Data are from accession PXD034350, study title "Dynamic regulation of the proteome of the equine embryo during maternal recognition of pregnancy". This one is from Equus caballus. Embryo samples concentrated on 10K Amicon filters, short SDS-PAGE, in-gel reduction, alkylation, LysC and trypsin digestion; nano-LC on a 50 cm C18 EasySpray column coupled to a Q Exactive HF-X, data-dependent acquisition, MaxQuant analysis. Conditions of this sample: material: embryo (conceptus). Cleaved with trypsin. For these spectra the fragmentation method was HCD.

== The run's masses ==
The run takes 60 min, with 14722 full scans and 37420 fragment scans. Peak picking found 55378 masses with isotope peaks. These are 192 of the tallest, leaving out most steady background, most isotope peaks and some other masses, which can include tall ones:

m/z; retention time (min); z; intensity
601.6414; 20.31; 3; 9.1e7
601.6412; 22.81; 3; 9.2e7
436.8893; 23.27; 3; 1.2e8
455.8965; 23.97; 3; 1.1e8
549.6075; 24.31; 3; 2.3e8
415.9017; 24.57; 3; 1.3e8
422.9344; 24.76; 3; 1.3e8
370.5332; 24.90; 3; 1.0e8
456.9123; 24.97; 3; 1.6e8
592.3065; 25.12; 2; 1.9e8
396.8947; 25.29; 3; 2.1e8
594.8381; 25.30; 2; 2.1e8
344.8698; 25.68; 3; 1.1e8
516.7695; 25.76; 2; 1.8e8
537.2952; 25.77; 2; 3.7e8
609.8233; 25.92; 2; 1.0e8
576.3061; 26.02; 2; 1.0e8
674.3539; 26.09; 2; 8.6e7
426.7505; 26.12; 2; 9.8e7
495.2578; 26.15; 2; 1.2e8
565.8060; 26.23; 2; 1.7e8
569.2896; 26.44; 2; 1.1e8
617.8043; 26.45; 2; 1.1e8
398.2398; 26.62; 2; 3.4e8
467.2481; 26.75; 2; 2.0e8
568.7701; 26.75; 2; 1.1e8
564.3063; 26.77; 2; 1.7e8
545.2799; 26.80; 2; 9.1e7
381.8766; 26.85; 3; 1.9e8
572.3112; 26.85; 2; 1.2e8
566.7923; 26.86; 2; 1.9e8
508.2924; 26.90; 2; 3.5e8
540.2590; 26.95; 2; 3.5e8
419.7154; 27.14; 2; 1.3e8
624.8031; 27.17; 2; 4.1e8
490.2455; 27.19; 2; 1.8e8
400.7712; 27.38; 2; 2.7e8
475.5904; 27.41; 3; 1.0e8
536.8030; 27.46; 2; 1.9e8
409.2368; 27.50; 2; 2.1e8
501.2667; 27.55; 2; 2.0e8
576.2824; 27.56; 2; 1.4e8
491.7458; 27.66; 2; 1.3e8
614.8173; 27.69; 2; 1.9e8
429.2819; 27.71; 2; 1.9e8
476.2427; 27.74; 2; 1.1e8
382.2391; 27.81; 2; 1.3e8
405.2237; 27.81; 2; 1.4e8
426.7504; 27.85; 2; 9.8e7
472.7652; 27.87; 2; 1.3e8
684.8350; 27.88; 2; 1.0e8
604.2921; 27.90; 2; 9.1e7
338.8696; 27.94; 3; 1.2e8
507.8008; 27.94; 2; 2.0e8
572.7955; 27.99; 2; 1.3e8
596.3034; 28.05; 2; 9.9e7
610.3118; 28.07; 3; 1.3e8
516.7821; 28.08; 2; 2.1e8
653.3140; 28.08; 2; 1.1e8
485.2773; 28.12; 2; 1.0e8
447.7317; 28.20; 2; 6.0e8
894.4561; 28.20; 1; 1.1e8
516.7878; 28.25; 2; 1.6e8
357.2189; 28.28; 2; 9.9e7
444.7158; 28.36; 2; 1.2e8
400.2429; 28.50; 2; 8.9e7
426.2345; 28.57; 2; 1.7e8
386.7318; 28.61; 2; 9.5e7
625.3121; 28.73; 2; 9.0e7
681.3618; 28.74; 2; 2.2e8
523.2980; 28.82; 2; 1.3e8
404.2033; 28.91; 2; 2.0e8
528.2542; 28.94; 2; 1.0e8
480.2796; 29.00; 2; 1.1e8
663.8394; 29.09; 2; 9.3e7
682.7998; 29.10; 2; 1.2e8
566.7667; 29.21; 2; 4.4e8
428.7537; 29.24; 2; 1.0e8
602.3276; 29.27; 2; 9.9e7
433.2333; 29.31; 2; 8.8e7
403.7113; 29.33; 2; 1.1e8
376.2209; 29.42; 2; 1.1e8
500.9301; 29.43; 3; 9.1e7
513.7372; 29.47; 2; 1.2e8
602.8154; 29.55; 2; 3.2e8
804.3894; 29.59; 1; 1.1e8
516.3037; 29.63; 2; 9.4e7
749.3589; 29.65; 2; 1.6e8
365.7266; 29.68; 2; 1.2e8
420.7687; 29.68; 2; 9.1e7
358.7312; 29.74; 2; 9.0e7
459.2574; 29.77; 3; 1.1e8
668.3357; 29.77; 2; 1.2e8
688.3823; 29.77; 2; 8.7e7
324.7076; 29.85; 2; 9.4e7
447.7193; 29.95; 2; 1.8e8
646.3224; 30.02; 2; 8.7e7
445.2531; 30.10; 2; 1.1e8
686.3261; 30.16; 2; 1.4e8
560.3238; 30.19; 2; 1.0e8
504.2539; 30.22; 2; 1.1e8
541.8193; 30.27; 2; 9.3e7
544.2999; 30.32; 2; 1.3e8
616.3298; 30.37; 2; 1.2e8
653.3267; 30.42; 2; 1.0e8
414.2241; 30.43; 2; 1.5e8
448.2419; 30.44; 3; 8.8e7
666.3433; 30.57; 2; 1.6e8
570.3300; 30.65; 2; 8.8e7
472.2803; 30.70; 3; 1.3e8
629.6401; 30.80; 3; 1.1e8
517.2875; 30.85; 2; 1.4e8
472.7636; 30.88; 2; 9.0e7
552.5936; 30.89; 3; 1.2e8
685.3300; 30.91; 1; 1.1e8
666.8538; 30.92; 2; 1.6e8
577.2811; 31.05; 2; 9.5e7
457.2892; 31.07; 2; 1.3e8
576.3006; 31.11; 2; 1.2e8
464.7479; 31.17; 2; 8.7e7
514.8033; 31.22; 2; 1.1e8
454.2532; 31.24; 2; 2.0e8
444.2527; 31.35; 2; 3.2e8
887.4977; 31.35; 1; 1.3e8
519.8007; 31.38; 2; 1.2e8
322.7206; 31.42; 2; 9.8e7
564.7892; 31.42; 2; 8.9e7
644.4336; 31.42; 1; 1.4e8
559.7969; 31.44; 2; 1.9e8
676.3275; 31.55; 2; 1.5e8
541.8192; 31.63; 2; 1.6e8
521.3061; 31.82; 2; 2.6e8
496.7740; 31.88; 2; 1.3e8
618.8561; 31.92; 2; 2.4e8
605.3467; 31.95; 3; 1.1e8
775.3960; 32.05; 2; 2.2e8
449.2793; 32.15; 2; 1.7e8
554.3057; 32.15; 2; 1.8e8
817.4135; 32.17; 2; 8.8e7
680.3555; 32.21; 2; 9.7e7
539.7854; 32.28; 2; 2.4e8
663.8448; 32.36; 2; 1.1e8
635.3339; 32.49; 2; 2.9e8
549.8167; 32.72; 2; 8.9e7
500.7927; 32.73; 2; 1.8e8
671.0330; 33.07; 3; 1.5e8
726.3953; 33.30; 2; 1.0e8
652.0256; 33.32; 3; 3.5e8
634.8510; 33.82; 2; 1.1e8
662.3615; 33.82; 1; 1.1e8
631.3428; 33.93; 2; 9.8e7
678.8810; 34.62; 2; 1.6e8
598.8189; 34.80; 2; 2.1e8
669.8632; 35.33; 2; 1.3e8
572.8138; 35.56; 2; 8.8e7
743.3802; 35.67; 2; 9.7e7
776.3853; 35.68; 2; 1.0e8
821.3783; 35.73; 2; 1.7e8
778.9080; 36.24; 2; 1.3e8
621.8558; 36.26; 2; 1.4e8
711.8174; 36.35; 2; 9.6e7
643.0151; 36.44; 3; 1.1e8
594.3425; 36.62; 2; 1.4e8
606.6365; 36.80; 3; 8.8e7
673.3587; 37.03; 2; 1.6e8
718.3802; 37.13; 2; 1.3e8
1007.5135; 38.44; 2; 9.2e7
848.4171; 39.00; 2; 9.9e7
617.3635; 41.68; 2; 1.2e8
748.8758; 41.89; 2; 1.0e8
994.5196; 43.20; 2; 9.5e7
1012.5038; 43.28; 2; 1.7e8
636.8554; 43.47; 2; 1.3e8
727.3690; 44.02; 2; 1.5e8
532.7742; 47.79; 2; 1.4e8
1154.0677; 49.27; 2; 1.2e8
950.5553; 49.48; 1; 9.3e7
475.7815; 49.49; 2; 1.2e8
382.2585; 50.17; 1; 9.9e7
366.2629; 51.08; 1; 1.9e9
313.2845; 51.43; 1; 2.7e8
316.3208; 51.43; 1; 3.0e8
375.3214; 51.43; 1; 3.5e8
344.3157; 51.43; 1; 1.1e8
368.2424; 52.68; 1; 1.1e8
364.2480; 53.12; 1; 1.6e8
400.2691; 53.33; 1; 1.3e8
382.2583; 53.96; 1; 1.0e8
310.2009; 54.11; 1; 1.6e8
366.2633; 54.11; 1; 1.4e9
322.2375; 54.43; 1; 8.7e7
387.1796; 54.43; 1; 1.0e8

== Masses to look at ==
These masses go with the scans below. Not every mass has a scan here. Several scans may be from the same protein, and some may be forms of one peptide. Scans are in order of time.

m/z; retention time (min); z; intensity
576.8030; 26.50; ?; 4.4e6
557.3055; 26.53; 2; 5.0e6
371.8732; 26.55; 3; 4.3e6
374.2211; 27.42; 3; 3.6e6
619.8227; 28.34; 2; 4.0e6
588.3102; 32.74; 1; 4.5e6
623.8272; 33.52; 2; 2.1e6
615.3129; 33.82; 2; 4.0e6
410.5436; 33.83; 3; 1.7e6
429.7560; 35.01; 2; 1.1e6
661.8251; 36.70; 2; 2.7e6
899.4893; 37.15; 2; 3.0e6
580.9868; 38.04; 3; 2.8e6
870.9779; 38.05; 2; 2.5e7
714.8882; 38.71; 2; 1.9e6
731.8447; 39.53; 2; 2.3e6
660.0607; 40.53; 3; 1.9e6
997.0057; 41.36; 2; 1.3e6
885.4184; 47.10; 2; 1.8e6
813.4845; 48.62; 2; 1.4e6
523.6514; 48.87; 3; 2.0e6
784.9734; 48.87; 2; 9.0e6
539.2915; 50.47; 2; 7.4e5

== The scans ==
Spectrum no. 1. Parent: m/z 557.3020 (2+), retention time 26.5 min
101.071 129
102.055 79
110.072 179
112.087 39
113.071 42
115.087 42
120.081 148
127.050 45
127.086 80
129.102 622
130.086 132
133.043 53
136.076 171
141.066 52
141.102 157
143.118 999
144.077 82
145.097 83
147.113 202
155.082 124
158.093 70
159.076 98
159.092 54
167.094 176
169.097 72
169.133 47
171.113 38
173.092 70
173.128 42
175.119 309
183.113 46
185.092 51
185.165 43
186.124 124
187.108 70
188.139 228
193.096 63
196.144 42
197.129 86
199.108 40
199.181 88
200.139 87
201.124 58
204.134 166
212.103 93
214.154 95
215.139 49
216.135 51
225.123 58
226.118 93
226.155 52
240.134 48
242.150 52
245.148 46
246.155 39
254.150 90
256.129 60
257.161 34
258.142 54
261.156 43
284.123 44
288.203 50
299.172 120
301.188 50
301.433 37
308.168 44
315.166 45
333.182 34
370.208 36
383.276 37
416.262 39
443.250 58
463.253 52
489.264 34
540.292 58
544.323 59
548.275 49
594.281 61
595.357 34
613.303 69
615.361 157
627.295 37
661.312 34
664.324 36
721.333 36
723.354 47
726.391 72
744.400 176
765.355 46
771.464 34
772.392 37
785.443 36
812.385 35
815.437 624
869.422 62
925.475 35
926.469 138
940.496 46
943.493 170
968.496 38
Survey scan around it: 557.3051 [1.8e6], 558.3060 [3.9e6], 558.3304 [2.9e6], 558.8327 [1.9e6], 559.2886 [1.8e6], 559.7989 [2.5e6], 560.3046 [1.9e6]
Hits:
#1 [Carbamidomethyl]-LQAEAQQLR (strong, 90%)
From: Hsp90 co-chaperone Cdc37 (CDC37, A0A9L0S7L3)
Ions assigned: 175.119 -> y1 +R, 288.203 -> y2 +L, 416.262 -> y3 +Q, 544.323 -> y4 +Q, 615.361 -> y5 +A, 744.400 -> y6 +E, 815.437 -> y7 +A, 943.493 -> y8 +Q, 171.113 -> b1 +[Carbamidomethyl]-L, 299.172 -> b2 +Q, 370.208 -> b3 +A, 158.093 -> y1-NH3, 726.391 -> y6-H2O, 926.469 -> y8-NH3, 143.118 -> a1, 101.071 -> immonium Q, 102.055 -> immonium E, 112.087 -> immonium R-NH3

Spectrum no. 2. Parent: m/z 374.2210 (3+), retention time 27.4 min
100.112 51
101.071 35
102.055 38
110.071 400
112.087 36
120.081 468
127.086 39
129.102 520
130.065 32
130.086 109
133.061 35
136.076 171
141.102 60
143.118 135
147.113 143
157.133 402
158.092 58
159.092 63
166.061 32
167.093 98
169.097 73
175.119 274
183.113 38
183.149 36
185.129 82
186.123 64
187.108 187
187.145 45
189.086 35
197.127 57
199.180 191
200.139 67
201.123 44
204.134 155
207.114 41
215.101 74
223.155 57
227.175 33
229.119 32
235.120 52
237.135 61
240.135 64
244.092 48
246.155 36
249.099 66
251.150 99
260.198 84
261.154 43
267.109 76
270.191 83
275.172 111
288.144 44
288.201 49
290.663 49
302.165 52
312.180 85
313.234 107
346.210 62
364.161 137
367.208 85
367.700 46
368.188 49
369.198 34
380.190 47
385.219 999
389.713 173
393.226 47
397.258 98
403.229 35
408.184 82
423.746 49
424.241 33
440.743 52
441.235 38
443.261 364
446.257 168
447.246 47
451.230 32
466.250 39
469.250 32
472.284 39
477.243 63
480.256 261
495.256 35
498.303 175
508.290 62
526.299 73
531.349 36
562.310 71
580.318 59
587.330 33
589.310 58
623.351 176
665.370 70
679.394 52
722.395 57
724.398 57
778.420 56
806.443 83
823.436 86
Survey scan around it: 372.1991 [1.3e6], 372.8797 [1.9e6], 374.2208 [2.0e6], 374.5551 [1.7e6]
Hits:
#1 RLDLPEHLK (very strong, 99%)
From: Riboflavin kinase (RFK, A0A9L0RQ49)
Ions assigned: 147.113 -> y1 +K, 260.198 -> y2 +L, 397.258 -> y3 +H, 526.299 -> y4 +E, 623.351 -> y5 +P, 312.180 -> y5++, 270.191 -> b2 +RL, 385.219 -> b3 +D, 498.303 -> b4 +L, 724.398 -> b6 +PE, 129.102 -> y1-H2O, 130.086 -> y1-NH3, 508.290 -> y4-H2O, 127.086 -> b2-NH3++, 367.208 -> b3-H2O, 368.188 -> b3-NH3, 364.161 -> internal-PEH, 477.243 -> internal-LPEH, 102.055 -> immonium E, 110.071 -> immonium H, 112.087 -> immonium R-NH3

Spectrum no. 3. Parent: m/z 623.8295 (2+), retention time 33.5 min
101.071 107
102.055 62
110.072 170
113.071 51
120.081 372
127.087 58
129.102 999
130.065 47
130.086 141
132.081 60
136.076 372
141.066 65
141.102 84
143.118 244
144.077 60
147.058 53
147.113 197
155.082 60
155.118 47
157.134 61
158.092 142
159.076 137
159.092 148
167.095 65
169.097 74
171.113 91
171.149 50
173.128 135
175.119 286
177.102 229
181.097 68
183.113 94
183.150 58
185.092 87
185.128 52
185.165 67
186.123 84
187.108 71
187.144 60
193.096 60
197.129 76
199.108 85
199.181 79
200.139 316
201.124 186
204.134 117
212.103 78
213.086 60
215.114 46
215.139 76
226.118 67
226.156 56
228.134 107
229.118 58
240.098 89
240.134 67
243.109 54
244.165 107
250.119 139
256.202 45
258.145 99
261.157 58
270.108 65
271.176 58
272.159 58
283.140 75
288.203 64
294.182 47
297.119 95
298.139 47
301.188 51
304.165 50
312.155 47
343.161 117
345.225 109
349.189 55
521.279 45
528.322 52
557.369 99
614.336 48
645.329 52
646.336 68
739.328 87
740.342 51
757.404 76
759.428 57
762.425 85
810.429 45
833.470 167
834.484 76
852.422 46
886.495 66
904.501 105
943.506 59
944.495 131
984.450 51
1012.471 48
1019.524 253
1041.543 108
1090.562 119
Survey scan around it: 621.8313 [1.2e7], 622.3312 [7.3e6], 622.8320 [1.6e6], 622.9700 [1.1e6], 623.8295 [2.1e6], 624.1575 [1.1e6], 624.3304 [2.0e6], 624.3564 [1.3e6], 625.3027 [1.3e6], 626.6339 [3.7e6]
Hits:
#1 [Carbamidomethyl]-VADAANAAAFIR (strong, 85%)
#2 something unlisted (very weak, 15%)
From: ATP-binding cassette sub-family B member 10, mitochondrial (ABCB10, A0A9L0RH67)
Ions assigned: 175.119 -> y1 +R, 288.203 -> y2 +I, 762.425 -> y7, 833.470 -> y8 +A, 904.501 -> y9 +A, 1019.524 -> y10 +D, 1090.562 -> y11 +A, 228.134 -> b2 +[Carbamidomethyl]-VA, 343.161 -> b3 +D, 158.092 -> y1-NH3, 271.176 -> y2-NH3, 129.102 -> a1, 200.139 -> a2, 120.081 -> immonium F

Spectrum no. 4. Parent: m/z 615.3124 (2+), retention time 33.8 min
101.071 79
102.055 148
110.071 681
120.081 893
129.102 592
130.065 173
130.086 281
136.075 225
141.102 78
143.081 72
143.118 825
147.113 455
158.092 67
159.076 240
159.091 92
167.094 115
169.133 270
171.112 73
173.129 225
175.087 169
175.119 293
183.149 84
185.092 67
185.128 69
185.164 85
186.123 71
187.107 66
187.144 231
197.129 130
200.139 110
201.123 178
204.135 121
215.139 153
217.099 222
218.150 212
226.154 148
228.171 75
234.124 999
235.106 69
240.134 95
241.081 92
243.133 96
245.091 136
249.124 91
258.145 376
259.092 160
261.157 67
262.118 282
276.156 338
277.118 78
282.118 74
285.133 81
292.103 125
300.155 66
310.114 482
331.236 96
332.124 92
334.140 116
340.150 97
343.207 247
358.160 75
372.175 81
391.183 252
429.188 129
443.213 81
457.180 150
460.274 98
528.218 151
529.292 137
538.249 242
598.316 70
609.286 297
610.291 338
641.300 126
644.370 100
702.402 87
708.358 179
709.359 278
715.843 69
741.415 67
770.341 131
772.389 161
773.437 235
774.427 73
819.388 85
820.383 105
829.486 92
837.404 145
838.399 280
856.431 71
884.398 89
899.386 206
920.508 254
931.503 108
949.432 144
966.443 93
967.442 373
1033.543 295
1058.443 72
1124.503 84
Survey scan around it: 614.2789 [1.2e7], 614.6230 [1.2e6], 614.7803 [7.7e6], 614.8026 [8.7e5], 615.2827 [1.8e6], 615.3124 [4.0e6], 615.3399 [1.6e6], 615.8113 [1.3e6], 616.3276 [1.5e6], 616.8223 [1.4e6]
Hits:
#1 DGHFALEELAK (very strong, 99%)
From: Uroporphyrinogen decarboxylase (UROD, A0A3Q2I0X0)
Ions assigned: 147.113 -> y1 +K, 218.150 -> y2 +A, 331.236 -> y3 +L, 460.274 -> y4 +E, 702.402 -> y6 +LE, 773.437 -> y7 +A, 920.508 -> y8 +F, 529.292 -> y9++ +H, 310.114 -> b3 +DGH, 457.180 -> b4 +F, 528.218 -> b5 +A, 641.300 -> b6 +L, 770.341 -> b7 +E, 899.386 -> b8 +E, 129.102 -> y1-H2O, 130.086 -> y1-NH3, 200.139 -> y2-H2O, 201.123 -> y2-NH3, 292.103 -> b3-H2O, 282.118 -> a3, 429.188 -> a4, 372.175 -> internal-LEE, 443.213 -> internal-ALEE, 102.055 -> immonium E, 110.071 -> immonium H, 120.081 -> immonium F

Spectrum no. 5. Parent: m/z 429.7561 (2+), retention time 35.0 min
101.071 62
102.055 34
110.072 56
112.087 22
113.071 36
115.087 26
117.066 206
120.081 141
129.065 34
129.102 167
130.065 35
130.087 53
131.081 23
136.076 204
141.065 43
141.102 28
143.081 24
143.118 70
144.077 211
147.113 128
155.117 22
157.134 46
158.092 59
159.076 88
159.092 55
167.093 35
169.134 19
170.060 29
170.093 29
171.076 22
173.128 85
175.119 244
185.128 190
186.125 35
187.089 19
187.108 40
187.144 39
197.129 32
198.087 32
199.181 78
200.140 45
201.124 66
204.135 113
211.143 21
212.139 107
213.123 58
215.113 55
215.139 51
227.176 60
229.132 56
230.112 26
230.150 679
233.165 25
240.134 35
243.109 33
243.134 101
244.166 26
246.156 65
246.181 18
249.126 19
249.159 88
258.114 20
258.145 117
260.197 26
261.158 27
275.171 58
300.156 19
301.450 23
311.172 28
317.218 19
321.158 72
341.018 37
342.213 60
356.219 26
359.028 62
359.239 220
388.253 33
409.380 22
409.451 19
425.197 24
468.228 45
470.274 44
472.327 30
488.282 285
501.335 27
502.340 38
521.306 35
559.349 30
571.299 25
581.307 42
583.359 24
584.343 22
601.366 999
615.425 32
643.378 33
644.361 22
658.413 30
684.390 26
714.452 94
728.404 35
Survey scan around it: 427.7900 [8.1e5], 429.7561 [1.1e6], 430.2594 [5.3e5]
Hits:
#1 [Carbamidomethyl]-SLLELAR (strong, 85%)
#2 something unlisted (very weak, 15%)
From: Aldo-keto reductase family 1 member A1 (NASP, F7CBN0)
Ions assigned: 175.119 -> y1 +R, 246.156 -> y2 +A, 359.239 -> y3 +L, 488.282 -> y4 +E, 601.366 -> y5 +L, 714.452 -> y6 +L, 258.145 -> b2 +[Carbamidomethyl]-SL, 684.390 -> b6, 158.092 -> y1-NH3, 229.132 -> y2-NH3, 342.213 -> y3-NH3, 470.274 -> y4-H2O, 583.359 -> y5-H2O, 584.343 -> y5-NH3, 240.134 -> b2-H2O, 117.066 -> a1, 230.150 -> a2, 157.134 -> internal-LA-CO, 185.128 -> internal-LA, 199.181 -> internal-LL-CO, 215.139 -> internal-LE-CO, 227.176 -> internal-LL, 243.134 -> internal-LE, 356.219 -> internal-LLE, 102.055 -> immonium E, 112.087 -> immonium R-NH3

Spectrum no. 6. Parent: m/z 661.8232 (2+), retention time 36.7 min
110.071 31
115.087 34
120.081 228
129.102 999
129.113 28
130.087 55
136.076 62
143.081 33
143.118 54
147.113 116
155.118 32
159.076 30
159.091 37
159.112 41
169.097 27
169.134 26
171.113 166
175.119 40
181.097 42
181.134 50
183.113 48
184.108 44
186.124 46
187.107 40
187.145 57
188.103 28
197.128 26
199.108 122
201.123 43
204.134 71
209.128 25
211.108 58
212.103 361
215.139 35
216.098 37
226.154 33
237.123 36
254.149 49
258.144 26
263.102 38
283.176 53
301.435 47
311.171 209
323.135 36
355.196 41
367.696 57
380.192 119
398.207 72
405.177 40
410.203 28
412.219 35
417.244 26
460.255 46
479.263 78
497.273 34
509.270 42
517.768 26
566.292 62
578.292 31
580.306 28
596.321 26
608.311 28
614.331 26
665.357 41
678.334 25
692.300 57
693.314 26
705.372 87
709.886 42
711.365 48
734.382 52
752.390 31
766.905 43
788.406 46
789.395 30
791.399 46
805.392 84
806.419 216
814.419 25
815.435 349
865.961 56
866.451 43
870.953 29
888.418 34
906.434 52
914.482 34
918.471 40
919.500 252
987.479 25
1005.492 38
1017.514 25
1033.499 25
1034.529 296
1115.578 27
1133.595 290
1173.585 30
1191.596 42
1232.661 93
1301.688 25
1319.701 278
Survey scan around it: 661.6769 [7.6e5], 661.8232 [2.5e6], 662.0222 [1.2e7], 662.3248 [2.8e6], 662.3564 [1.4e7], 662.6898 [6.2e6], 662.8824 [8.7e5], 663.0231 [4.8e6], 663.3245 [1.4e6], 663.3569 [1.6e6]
Hits:
#1 AAFDIIC[Carbamidomethyl]DNVGK (strong, 90%)
From: FAS-associated death domain protein (FADD, F6S6C9)
Ions assigned: 147.113 -> y1 +K, 204.134 -> y2 +G, 417.244 -> y4 +NV, 692.300 -> y6 +C[Carbamidomethyl]D, 805.392 -> y7 +I, 918.471 -> y8 +I, 1033.499 -> y9 +D, 143.081 -> b2 +AA, 405.177 -> b4 +FD, 129.102 -> y1-H2O, 130.087 -> y1-NH3, 186.124 -> y2-H2O, 187.107 -> y2-NH3, 115.087 -> a2, 120.081 -> immonium F

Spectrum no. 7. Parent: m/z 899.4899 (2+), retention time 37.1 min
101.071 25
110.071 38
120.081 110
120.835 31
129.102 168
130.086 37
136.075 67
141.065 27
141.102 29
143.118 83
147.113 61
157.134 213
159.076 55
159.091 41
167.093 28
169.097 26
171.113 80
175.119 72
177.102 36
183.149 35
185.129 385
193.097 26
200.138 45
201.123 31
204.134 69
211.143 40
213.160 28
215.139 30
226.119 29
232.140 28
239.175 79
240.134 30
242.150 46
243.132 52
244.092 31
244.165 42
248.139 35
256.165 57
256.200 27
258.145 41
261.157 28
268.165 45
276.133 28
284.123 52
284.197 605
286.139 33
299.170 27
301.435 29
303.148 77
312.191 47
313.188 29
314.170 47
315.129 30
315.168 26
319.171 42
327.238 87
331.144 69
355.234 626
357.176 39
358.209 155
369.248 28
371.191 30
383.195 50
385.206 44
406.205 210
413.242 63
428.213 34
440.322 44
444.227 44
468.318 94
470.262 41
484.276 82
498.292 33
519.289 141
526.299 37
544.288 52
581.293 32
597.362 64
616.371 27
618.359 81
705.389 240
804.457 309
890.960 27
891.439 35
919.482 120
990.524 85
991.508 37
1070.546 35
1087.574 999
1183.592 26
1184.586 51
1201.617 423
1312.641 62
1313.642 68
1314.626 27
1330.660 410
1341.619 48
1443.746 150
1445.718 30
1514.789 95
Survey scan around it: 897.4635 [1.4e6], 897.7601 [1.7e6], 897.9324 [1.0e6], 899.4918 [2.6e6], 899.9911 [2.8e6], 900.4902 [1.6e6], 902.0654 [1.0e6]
Hits: not identified

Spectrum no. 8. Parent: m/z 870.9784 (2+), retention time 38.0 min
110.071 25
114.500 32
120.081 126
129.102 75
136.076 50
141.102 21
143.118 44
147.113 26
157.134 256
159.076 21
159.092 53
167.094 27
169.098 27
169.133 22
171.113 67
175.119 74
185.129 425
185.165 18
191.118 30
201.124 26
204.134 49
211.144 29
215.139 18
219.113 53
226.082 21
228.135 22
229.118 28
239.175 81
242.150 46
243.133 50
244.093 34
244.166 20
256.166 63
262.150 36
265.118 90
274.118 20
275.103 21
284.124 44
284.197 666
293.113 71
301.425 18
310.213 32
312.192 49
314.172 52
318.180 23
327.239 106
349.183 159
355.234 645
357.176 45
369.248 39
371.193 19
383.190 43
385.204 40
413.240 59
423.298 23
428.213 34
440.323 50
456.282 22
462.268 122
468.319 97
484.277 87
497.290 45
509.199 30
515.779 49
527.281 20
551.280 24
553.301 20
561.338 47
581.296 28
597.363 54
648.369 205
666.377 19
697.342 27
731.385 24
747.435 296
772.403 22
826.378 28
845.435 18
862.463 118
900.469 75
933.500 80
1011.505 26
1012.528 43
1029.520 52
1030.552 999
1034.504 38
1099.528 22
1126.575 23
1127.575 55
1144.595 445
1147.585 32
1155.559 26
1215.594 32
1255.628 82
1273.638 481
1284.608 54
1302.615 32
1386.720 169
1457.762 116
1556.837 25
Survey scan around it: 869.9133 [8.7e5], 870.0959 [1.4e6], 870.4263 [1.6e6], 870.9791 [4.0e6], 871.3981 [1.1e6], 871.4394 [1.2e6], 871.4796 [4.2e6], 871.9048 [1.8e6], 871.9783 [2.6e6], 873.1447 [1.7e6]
Hits:
#1 AIVAIENPADVSVISSR (very strong, 99%)
From: Small ribosomal subunit protein uS2 (RPSA, B8K1X7)
Ions assigned: 175.119 -> y1 +R, 262.150 -> y2 +S, 349.183 -> y3 +S, 462.268 -> y4 +I, 561.338 -> y5 +V, 648.369 -> y6 +S, 747.435 -> y7 +V, 862.463 -> y8 +D, 933.500 -> y9 +A, 1030.552 -> y10 +P, 515.779 -> y10++, 1144.595 -> y11 +N, 1273.638 -> y12 +E, 1386.720 -> y13 +I, 1457.762 -> y14 +A, 1556.837 -> y15 +V, 185.129 -> b2 +AI, 284.197 -> b3 +V, 355.234 -> b4 +A, 468.319 -> b5 +I, 597.363 -> b6 +E, 845.435 -> y8-NH3, 1126.575 -> y11-H2O, 1127.575 -> y11-NH3, 1255.628 -> y12-H2O, 157.134 -> a2, 327.239 -> a4, 440.323 -> a5, 141.102 -> internal-PA-CO, 143.118 -> internal-VA-CO, 169.098 -> internal-PA, 171.113 -> internal-VA, 201.124 -> internal-IS, 215.139 -> internal-IE-CO, 226.082 -> internal-EN-H2O, 243.133 -> internal-IE, 244.093 -> internal-EN, 284.124 -> internal-PAD, 314.172 -> internal-AIE, 357.176 -> internal-IEN, 383.190 -> internal-PADV, 413.240 -> internal-VAIE, 428.213 -> internal-AIEN

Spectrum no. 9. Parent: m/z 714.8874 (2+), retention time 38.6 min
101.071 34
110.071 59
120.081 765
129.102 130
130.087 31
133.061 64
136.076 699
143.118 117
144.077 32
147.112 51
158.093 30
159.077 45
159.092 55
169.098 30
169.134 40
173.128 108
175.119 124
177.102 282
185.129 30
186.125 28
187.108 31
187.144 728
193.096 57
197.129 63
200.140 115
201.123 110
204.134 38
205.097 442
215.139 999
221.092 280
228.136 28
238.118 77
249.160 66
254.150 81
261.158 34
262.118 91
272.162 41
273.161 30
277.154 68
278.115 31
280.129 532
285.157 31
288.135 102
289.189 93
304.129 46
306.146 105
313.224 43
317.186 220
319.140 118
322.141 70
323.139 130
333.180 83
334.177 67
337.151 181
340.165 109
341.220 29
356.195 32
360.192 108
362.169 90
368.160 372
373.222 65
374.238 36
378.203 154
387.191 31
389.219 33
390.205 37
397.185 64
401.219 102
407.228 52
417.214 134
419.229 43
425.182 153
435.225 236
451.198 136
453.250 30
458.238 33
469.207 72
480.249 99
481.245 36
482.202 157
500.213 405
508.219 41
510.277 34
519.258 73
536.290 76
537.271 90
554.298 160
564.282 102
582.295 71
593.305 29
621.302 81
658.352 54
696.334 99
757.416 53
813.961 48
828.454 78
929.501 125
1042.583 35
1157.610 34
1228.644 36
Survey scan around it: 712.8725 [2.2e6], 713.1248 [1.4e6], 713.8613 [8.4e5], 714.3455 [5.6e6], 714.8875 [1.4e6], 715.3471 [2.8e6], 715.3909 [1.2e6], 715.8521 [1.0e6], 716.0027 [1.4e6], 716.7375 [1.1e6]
Hits:
#1 SLADLTAVD[Carbamidomethyl]IPTR (weak, 40%)
#2 something unlisted (weak, 60%)
From: NADH dehydrogenase [ubiquinone] iron-sulfur protein 3, mitochondrial (NDUFS3, A0A5F5PRK6), if the peptide is right
Ions assigned: 175.119 -> y1 +R, 373.222 -> y3 +PT, 658.352 -> y5 +D[Carbamidomethyl]I, 757.416 -> y6 +V, 828.454 -> y7 +A, 929.501 -> y8 +T, 1042.583 -> y9 +L, 1157.610 -> y10 +D, 1228.644 -> y11 +A, 201.123 -> b2 +SL, 272.162 -> b3 +A, 387.191 -> b4 +D, 158.093 -> y1-NH3, 356.195 -> y3-NH3, 254.150 -> b3-H2O, 173.128 -> a2

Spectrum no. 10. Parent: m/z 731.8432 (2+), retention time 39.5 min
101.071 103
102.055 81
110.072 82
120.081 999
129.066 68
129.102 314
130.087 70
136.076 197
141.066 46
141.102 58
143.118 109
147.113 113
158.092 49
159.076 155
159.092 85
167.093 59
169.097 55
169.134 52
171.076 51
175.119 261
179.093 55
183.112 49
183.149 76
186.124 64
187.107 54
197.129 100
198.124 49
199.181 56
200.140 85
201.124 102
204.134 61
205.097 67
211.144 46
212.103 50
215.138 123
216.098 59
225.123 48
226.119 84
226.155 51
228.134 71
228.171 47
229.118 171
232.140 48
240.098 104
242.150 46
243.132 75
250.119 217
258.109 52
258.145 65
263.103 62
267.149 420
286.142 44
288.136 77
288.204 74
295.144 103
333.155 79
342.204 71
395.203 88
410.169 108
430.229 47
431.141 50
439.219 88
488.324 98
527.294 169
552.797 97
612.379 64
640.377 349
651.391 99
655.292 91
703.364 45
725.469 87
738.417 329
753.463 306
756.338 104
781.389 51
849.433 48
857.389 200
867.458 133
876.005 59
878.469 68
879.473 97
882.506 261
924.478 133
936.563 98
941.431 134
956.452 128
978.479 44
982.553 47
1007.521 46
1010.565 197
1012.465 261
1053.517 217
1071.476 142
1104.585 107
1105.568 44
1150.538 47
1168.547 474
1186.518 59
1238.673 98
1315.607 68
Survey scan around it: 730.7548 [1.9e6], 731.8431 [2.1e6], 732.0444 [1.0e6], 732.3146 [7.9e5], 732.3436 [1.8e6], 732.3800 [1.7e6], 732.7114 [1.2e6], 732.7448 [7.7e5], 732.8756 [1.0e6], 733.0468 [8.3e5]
Hits:
#1 FFDE[Carbamidomethyl]ESYSLLR (weak, 40%)
#2 FFDEE[Carbamidomethyl]SYSLLR (very weak, 35%)
#3 something unlisted (very weak, 25%)
The peaks do not settle the modification site.
From: Translocon-associated protein subunit delta (SSR4, A0A9L0RBT0), if the peptide is right
Ions assigned, assuming the first: 175.119 -> y1 +R, 288.204 -> y2 +L, 488.324 -> y4 +SL, 651.391 -> y5 +Y, 738.417 -> y6 +S, 867.458 -> y7 +E, 1053.517 -> y8 +E[Carbamidomethyl], 1168.547 -> y9 +D, 1315.607 -> y10 +F, 295.144 -> b2 +FF, 410.169 -> b3 +D, 158.092 -> y1-NH3, 1150.538 -> y9-H2O, 267.149 -> a2, 431.141 -> internal-DE[Carbamidomethyl]E, 102.055 -> immonium E, 120.081 -> immonium F, 136.076 -> immonium Y

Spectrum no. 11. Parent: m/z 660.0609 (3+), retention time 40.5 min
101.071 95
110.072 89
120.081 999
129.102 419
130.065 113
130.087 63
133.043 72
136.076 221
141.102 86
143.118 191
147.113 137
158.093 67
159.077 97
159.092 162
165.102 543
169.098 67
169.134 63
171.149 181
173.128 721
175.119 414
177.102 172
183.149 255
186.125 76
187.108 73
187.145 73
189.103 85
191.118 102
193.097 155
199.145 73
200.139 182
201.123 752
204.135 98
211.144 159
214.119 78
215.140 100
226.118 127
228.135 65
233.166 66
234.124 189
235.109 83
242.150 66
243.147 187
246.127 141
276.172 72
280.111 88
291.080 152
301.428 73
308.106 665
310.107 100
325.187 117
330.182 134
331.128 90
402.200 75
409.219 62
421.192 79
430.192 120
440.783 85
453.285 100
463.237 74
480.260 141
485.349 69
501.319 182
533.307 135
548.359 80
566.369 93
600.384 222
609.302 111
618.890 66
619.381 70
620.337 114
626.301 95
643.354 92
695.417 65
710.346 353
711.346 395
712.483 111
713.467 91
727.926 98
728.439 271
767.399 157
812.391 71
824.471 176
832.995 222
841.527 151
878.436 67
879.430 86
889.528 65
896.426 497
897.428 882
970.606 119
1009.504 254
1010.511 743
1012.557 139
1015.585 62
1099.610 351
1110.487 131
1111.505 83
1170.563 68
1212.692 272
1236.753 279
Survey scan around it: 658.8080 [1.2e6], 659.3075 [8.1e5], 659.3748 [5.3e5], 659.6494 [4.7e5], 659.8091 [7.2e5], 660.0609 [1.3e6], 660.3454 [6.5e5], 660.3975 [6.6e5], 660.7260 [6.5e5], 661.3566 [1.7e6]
Hits:
#1 TVIPINKLEELQVNLVR (very strong, 99%)
From: Histidine ammonia-lyase (HAL, A0A3Q2GU92)
Ions assigned: 175.119 -> y1 +R, 501.319 -> y4 +NLV, 600.384 -> y5 +V, 728.439 -> y6 +Q, 841.527 -> y7 +L, 1099.610 -> y9 +EE, 1212.692 -> y10 +L, 727.926 -> y12++ +NK, 832.995 -> y14++ +PI, 889.528 -> y15++ +I, 201.123 -> b2 +TV, 158.093 -> y1-NH3, 824.471 -> y14-NH3++, 173.128 -> a2, 325.187 -> internal-PIN, 453.285 -> internal-PINK, 566.369 -> internal-PINKL, 101.071 -> immonium Q
Probable co-eluting peptide: FC[Carbamidomethyl]IWTESAFR (2+, m/z 658.81): 308.106 -> b2, 421.192 -> b3, 480.260 -> y4, 609.302 -> y5, 710.346 -> y6, 896.426 -> y7, 1009.504 -> y8

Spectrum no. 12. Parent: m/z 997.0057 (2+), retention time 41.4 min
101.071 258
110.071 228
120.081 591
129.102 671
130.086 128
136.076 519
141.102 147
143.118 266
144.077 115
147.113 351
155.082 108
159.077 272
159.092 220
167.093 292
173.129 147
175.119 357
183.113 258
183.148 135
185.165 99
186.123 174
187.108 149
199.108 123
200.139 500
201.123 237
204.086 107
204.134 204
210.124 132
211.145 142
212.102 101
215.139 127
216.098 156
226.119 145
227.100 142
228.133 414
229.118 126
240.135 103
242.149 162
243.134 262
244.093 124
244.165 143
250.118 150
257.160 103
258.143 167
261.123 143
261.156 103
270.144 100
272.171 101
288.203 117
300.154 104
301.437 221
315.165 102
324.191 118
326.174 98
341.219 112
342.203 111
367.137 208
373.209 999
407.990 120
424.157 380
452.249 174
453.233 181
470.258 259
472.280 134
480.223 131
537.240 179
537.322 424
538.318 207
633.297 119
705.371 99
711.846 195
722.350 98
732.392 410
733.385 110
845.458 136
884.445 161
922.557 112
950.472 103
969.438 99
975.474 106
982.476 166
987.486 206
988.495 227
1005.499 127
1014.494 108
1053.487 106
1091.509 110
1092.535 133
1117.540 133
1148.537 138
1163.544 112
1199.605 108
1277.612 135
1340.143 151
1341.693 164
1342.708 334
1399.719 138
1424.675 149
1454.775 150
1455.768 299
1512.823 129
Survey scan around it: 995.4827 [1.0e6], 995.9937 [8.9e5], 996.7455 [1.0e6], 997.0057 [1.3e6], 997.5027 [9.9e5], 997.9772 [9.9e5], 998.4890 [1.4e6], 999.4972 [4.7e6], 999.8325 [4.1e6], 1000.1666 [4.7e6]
Hits:
#1 QVIEVFNASC[Carbamidomethyl]LPYVPEK (very strong, 99%)
From: Histidine ammonia-lyase (HAL, A0A3Q2GU92)
Ions assigned: 147.113 -> y1 +K, 373.209 -> y3 +PE, 472.280 -> y4 +V, 732.392 -> y6 +PY, 1005.499 -> y8 +C[Carbamidomethyl]L, 1092.535 -> y9 +S, 1277.612 -> y11 +NA, 1424.675 -> y12 +F, 228.133 -> b2 +QV, 341.219 -> b3 +I, 470.258 -> b4 +E, 988.495 -> b9, 1148.537 -> b10 +C[Carbamidomethyl], 129.102 -> y1-H2O, 130.086 -> y1-NH3, 258.143 -> y2-H2O, 987.486 -> y8-H2O, 210.124 -> b2-H2O, 324.191 -> b3-NH3, 452.249 -> b4-H2O, 453.233 -> b4-NH3, 884.445 -> b8-NH3, 101.071 -> a1, 200.139 -> a2, 342.203 -> internal-VIE, 120.081 -> immonium F, 136.076 -> immonium Y

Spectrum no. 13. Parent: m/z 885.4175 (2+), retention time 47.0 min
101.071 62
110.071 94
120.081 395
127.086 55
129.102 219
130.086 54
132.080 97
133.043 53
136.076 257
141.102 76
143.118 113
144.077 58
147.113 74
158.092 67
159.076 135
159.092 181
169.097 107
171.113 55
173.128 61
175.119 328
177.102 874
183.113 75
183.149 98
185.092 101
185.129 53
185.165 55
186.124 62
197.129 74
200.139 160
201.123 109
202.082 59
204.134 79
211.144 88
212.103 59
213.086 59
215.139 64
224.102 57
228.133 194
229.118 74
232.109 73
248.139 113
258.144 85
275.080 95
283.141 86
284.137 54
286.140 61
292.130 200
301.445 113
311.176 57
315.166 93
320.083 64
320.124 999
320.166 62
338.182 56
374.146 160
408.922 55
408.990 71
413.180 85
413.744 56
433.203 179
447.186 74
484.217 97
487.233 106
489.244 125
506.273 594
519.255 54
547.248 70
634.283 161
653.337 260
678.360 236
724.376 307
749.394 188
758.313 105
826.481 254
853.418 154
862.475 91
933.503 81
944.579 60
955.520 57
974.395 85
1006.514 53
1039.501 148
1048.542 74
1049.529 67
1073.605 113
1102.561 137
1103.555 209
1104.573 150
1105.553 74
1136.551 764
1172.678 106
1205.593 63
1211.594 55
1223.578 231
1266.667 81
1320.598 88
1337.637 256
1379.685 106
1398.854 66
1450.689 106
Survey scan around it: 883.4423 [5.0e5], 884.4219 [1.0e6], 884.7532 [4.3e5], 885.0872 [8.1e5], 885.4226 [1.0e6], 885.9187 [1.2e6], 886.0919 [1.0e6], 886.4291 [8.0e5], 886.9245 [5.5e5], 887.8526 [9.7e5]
Hits:
#1 [Carbamidomethyl]-FDLNSPWEAFPAYR (moderate, 65%)
#2 FD[Carbamidomethyl]LNSPWEAFPAYR (very weak, 10%)
#3 something unlisted (very weak, 25%)
The peaks do not settle the modification site.
From: NADH dehydrogenase [ubiquinone] iron-sulfur protein 3, mitochondrial (NDUFS3, A0A5F5PRK6), if the peptide is right
Ions assigned, assuming the first: 175.119 -> y1 +R, 338.182 -> y2 +Y, 506.273 -> y4 +PA, 653.337 -> y5 +F, 724.376 -> y6 +A, 853.418 -> y7 +E, 1039.501 -> y8 +W, 1136.551 -> y9 +P, 1223.578 -> y10 +S, 1337.637 -> y11 +N, 1450.689 -> y12 +L, 320.124 -> b2 +[Carbamidomethyl]-FD, 433.203 -> b3 +L, 547.248 -> b4 +N, 634.283 -> b5 +S, 158.092 -> y1-NH3, 489.244 -> y4-NH3, 1205.593 -> y10-H2O, 1320.598 -> y11-NH3, 177.102 -> a1, 292.130 -> a2, 519.255 -> a4, 141.102 -> internal-PA-CO, 169.097 -> internal-PA, 185.092 -> internal-SP, 200.139 -> internal-LN-CO, 201.123 -> internal-DL-CO, 202.082 -> internal-NS, 228.133 -> internal-LN, 229.118 -> internal-DL, 284.137 -> internal-PW, 315.166 -> internal-LNS, 413.180 -> internal-PWE, 484.217 -> internal-PWEA, 120.081 -> immonium F, 136.076 -> immonium Y, 159.092 -> immonium W

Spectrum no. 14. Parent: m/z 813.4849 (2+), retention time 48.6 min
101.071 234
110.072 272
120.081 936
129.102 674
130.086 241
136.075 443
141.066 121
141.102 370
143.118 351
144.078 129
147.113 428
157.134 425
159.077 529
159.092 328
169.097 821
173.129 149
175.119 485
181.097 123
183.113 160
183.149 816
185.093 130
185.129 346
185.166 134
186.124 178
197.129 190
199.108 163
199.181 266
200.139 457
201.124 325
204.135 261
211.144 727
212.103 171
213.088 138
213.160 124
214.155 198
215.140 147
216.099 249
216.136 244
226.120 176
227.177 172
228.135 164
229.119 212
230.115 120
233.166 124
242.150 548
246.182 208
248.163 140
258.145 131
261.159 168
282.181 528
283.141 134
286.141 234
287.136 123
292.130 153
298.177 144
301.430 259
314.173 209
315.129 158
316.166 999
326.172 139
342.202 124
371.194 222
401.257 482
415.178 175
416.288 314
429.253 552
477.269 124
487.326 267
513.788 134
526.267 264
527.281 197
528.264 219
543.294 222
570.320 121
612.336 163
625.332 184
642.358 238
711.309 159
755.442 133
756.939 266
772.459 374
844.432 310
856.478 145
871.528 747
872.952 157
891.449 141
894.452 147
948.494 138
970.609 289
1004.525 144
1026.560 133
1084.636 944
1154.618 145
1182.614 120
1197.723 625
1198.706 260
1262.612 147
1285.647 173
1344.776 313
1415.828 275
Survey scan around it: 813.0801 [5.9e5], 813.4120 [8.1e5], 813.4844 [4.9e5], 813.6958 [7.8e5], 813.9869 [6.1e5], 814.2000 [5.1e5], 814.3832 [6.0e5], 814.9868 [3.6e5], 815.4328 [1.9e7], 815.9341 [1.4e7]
Hits:
#1 IPAFLNVVD[Carbamidomethyl]IAGLVK (strong, 90%)
From: Obg-like ATPase 1 (OLA1, A0A9L0SBX0)
Ions assigned: 147.113 -> y1 +K, 246.182 -> y2 +V, 416.288 -> y4 +GL, 487.326 -> y5 +A, 772.459 -> y7 +D[Carbamidomethyl]I, 871.528 -> y8 +V, 970.609 -> y9 +V, 1084.636 -> y10 +N, 1197.723 -> y11 +L, 1344.776 -> y12 +F, 1415.828 -> y13 +A, 756.939 -> y14++ +P, 211.144 -> b2 +IP, 282.181 -> b3 +A, 429.253 -> b4 +F, 755.442 -> b7 +LNV, 1026.560 -> b9 +VD[Carbamidomethyl], 129.102 -> y1-H2O, 130.086 -> y1-NH3, 183.149 -> a2, 401.257 -> a4, 242.150 -> internal-IAG, 316.166 -> internal-PAF, 371.194 -> internal-VVD[Carbamidomethyl], 543.294 -> internal-PAFLN, 642.358 -> internal-PAFLNV, 120.081 -> immonium F

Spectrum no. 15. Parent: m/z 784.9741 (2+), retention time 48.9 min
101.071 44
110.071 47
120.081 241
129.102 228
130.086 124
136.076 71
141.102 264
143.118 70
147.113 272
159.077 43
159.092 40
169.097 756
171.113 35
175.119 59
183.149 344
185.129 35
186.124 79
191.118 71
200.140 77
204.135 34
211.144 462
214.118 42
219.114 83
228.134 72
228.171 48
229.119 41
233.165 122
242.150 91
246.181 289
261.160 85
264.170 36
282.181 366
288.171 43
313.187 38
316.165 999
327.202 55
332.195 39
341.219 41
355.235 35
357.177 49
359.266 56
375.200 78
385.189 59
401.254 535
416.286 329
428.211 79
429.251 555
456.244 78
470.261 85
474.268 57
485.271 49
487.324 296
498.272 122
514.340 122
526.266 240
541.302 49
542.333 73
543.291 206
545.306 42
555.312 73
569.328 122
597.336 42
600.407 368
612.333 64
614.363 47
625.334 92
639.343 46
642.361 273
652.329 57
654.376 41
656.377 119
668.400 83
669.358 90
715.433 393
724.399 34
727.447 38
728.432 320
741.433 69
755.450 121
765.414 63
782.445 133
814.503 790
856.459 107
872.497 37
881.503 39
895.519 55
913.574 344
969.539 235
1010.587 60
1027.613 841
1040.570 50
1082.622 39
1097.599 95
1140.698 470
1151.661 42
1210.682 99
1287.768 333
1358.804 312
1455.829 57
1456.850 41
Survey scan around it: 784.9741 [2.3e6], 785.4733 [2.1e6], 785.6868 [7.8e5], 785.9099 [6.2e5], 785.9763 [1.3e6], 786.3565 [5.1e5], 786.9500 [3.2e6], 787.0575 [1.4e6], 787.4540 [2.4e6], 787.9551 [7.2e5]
Relative to scan 14, the neutral mass is about 57.02 Da lighter. The peaks in common include that scan's b2, b3, b4, b7, y1, y2, y4 and y5. Shifted by that mass: scan 14's b9 to 969.539, y7 to 715.433, y8 to 814.503, y9 to 913.574, y10 to 1027.613.
Hits:
#1 IPAFLNVVDIAGLVK (very strong, 99%)
From: Obg-like ATPase 1 (OLA1, A0A9L0SBX0)
Ions assigned: 147.113 -> y1 +K, 246.181 -> y2 +V, 359.266 -> y3 +L, 416.286 -> y4 +G, 487.324 -> y5 +A, 600.407 -> y6 +I, 715.433 -> y7 +D, 814.503 -> y8 +V, 913.574 -> y9 +V, 1027.613 -> y10 +N, 1140.698 -> y11 +L, 1287.768 -> y12 +F, 1358.804 -> y13 +A, 728.432 -> y14++ +P, 211.144 -> b2 +IP, 282.181 -> b3 +A, 429.251 -> b4 +F, 542.333 -> b5 +L, 656.377 -> b6 +N, 755.450 -> b7 +V, 969.539 -> b9 +VD, 1082.622 -> b10 +I, 1210.682 -> b12 +AG, 129.102 -> y1-H2O, 130.086 -> y1-NH3, 228.171 -> y2-H2O, 1010.587 -> y10-NH3, 264.170 -> b3-H2O, 639.343 -> b6-NH3, 183.149 -> a2, 401.254 -> a4, 514.340 -> a5, 727.447 -> a7, 141.102 -> internal-PA-CO, 143.118 -> internal-GL-CO, 169.097 -> internal-PA, 171.113 -> internal-GL, 185.129 -> internal-IA, 186.124 -> internal-NV-CO, 191.118 -> internal-AF-CO, 200.140 -> internal-LN-CO, 214.118 -> internal-NV, 219.114 -> internal-AF, 228.134 -> internal-LN, 229.119 -> internal-DI, 233.165 -> internal-FL-CO, 242.150 -> internal-IAG, 261.160 -> internal-FL, 313.187 -> internal-NVV, 316.165 -> internal-PAF, 327.202 -> internal-LNV, 332.195 -> internal-AFL, 341.219 -> internal-AGLV, 355.235 -> internal-IAGL, 357.177 -> internal-DIAG, 375.200 -> internal-FLN, 428.211 -> internal-NVVD, 474.268 -> internal-FLNV, 543.291 -> internal-PAFLN, 642.361 -> internal-PAFLNV, 120.081 -> immonium F

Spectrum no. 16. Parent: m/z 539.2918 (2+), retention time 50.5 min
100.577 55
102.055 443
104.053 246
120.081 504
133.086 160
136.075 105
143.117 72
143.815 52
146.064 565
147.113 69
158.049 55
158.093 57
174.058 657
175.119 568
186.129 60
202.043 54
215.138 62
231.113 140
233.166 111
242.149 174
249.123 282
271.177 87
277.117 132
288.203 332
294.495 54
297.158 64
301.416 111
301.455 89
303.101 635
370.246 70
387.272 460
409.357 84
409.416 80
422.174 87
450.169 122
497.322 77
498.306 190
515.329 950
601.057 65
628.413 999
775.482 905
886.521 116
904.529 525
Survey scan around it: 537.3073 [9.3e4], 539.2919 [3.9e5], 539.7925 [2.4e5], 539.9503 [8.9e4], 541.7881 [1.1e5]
Hits:
#1 [Acetyl]-MEFLQVLR (very strong, 99%)
From: NADH dehydrogenase [ubiquinone] 1 alpha subcomplex subunit 12 (NDUFA12, F6UTA5)
Ions assigned: 175.119 -> y1 +R, 288.203 -> y2 +L, 387.272 -> y3 +V, 515.329 -> y4 +Q, 628.413 -> y5 +L, 775.482 -> y6 +F, 904.529 -> y7 +E, 174.058 -> b1 +[Acetyl]-M, 303.101 -> b2 +E, 450.169 -> b3 +F, 158.093 -> y1-NH3, 271.177 -> y2-NH3, 370.246 -> y3-NH3, 497.322 -> y4-H2O, 498.306 -> y4-NH3, 886.521 -> y7-H2O, 146.064 -> a1, 422.174 -> a3, 242.149 -> internal-LQ, 249.123 -> internal-EF-CO, 277.117 -> internal-EF, 102.055 -> immonium E, 104.053 -> immonium M, 120.081 -> immonium F

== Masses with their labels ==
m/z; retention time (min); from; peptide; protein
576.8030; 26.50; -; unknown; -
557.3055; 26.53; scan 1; [Carbamidomethyl]-LQAEAQQLR; CDC37
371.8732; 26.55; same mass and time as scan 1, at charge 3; [Carbamidomethyl]-LQAEAQQLR; CDC37
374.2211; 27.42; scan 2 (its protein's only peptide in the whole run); RLDLPEHLK; RFK (rests on one peptide)
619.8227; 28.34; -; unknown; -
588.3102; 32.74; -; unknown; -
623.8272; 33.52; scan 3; [Carbamidomethyl]-VADAANAAAFIR; ABCB10
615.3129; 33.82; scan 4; DGHFALEELAK; UROD
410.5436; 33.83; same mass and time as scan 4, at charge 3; DGHFALEELAK; UROD
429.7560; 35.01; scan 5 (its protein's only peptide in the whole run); [Carbamidomethyl]-SLLELAR; NASP (rests on one peptide)
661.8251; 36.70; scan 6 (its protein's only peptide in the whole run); AAFDIIC[Carbamidomethyl]DNVGK; FADD (rests on one peptide)
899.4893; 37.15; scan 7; unknown; -
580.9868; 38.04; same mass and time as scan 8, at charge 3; AIVAIENPADVSVISSR; RPSA
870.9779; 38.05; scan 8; AIVAIENPADVSVISSR; RPSA
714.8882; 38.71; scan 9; SLADLTAVD[Carbamidomethyl]IPTR (only a guess); NDUFS3, if the peptide is right
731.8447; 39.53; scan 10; FFDE[Carbamidomethyl]ESYSLLR (only a guess); SSR4, if the peptide is right
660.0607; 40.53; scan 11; TVIPINKLEELQVNLVR; HAL
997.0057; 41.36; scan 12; QVIEVFNASC[Carbamidomethyl]LPYVPEK; HAL
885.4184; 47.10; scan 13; [Carbamidomethyl]-FDLNSPWEAFPAYR (uncertain); NDUFS3, if the peptide is right
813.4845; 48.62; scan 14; IPAFLNVVD[Carbamidomethyl]IAGLVK; OLA1
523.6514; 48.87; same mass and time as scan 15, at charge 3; IPAFLNVVDIAGLVK; OLA1
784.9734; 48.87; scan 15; IPAFLNVVDIAGLVK; OLA1
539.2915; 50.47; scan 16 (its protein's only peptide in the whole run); [Acetyl]-MEFLQVLR; NDUFA12 (rests on one peptide)

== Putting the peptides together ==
- Scans 11 and 12: 2 peptides of Histidine ammonia-lyase (HAL, A0A3Q2GU92). These scans cover residues 176-192 and 232-248 of its 657 residues.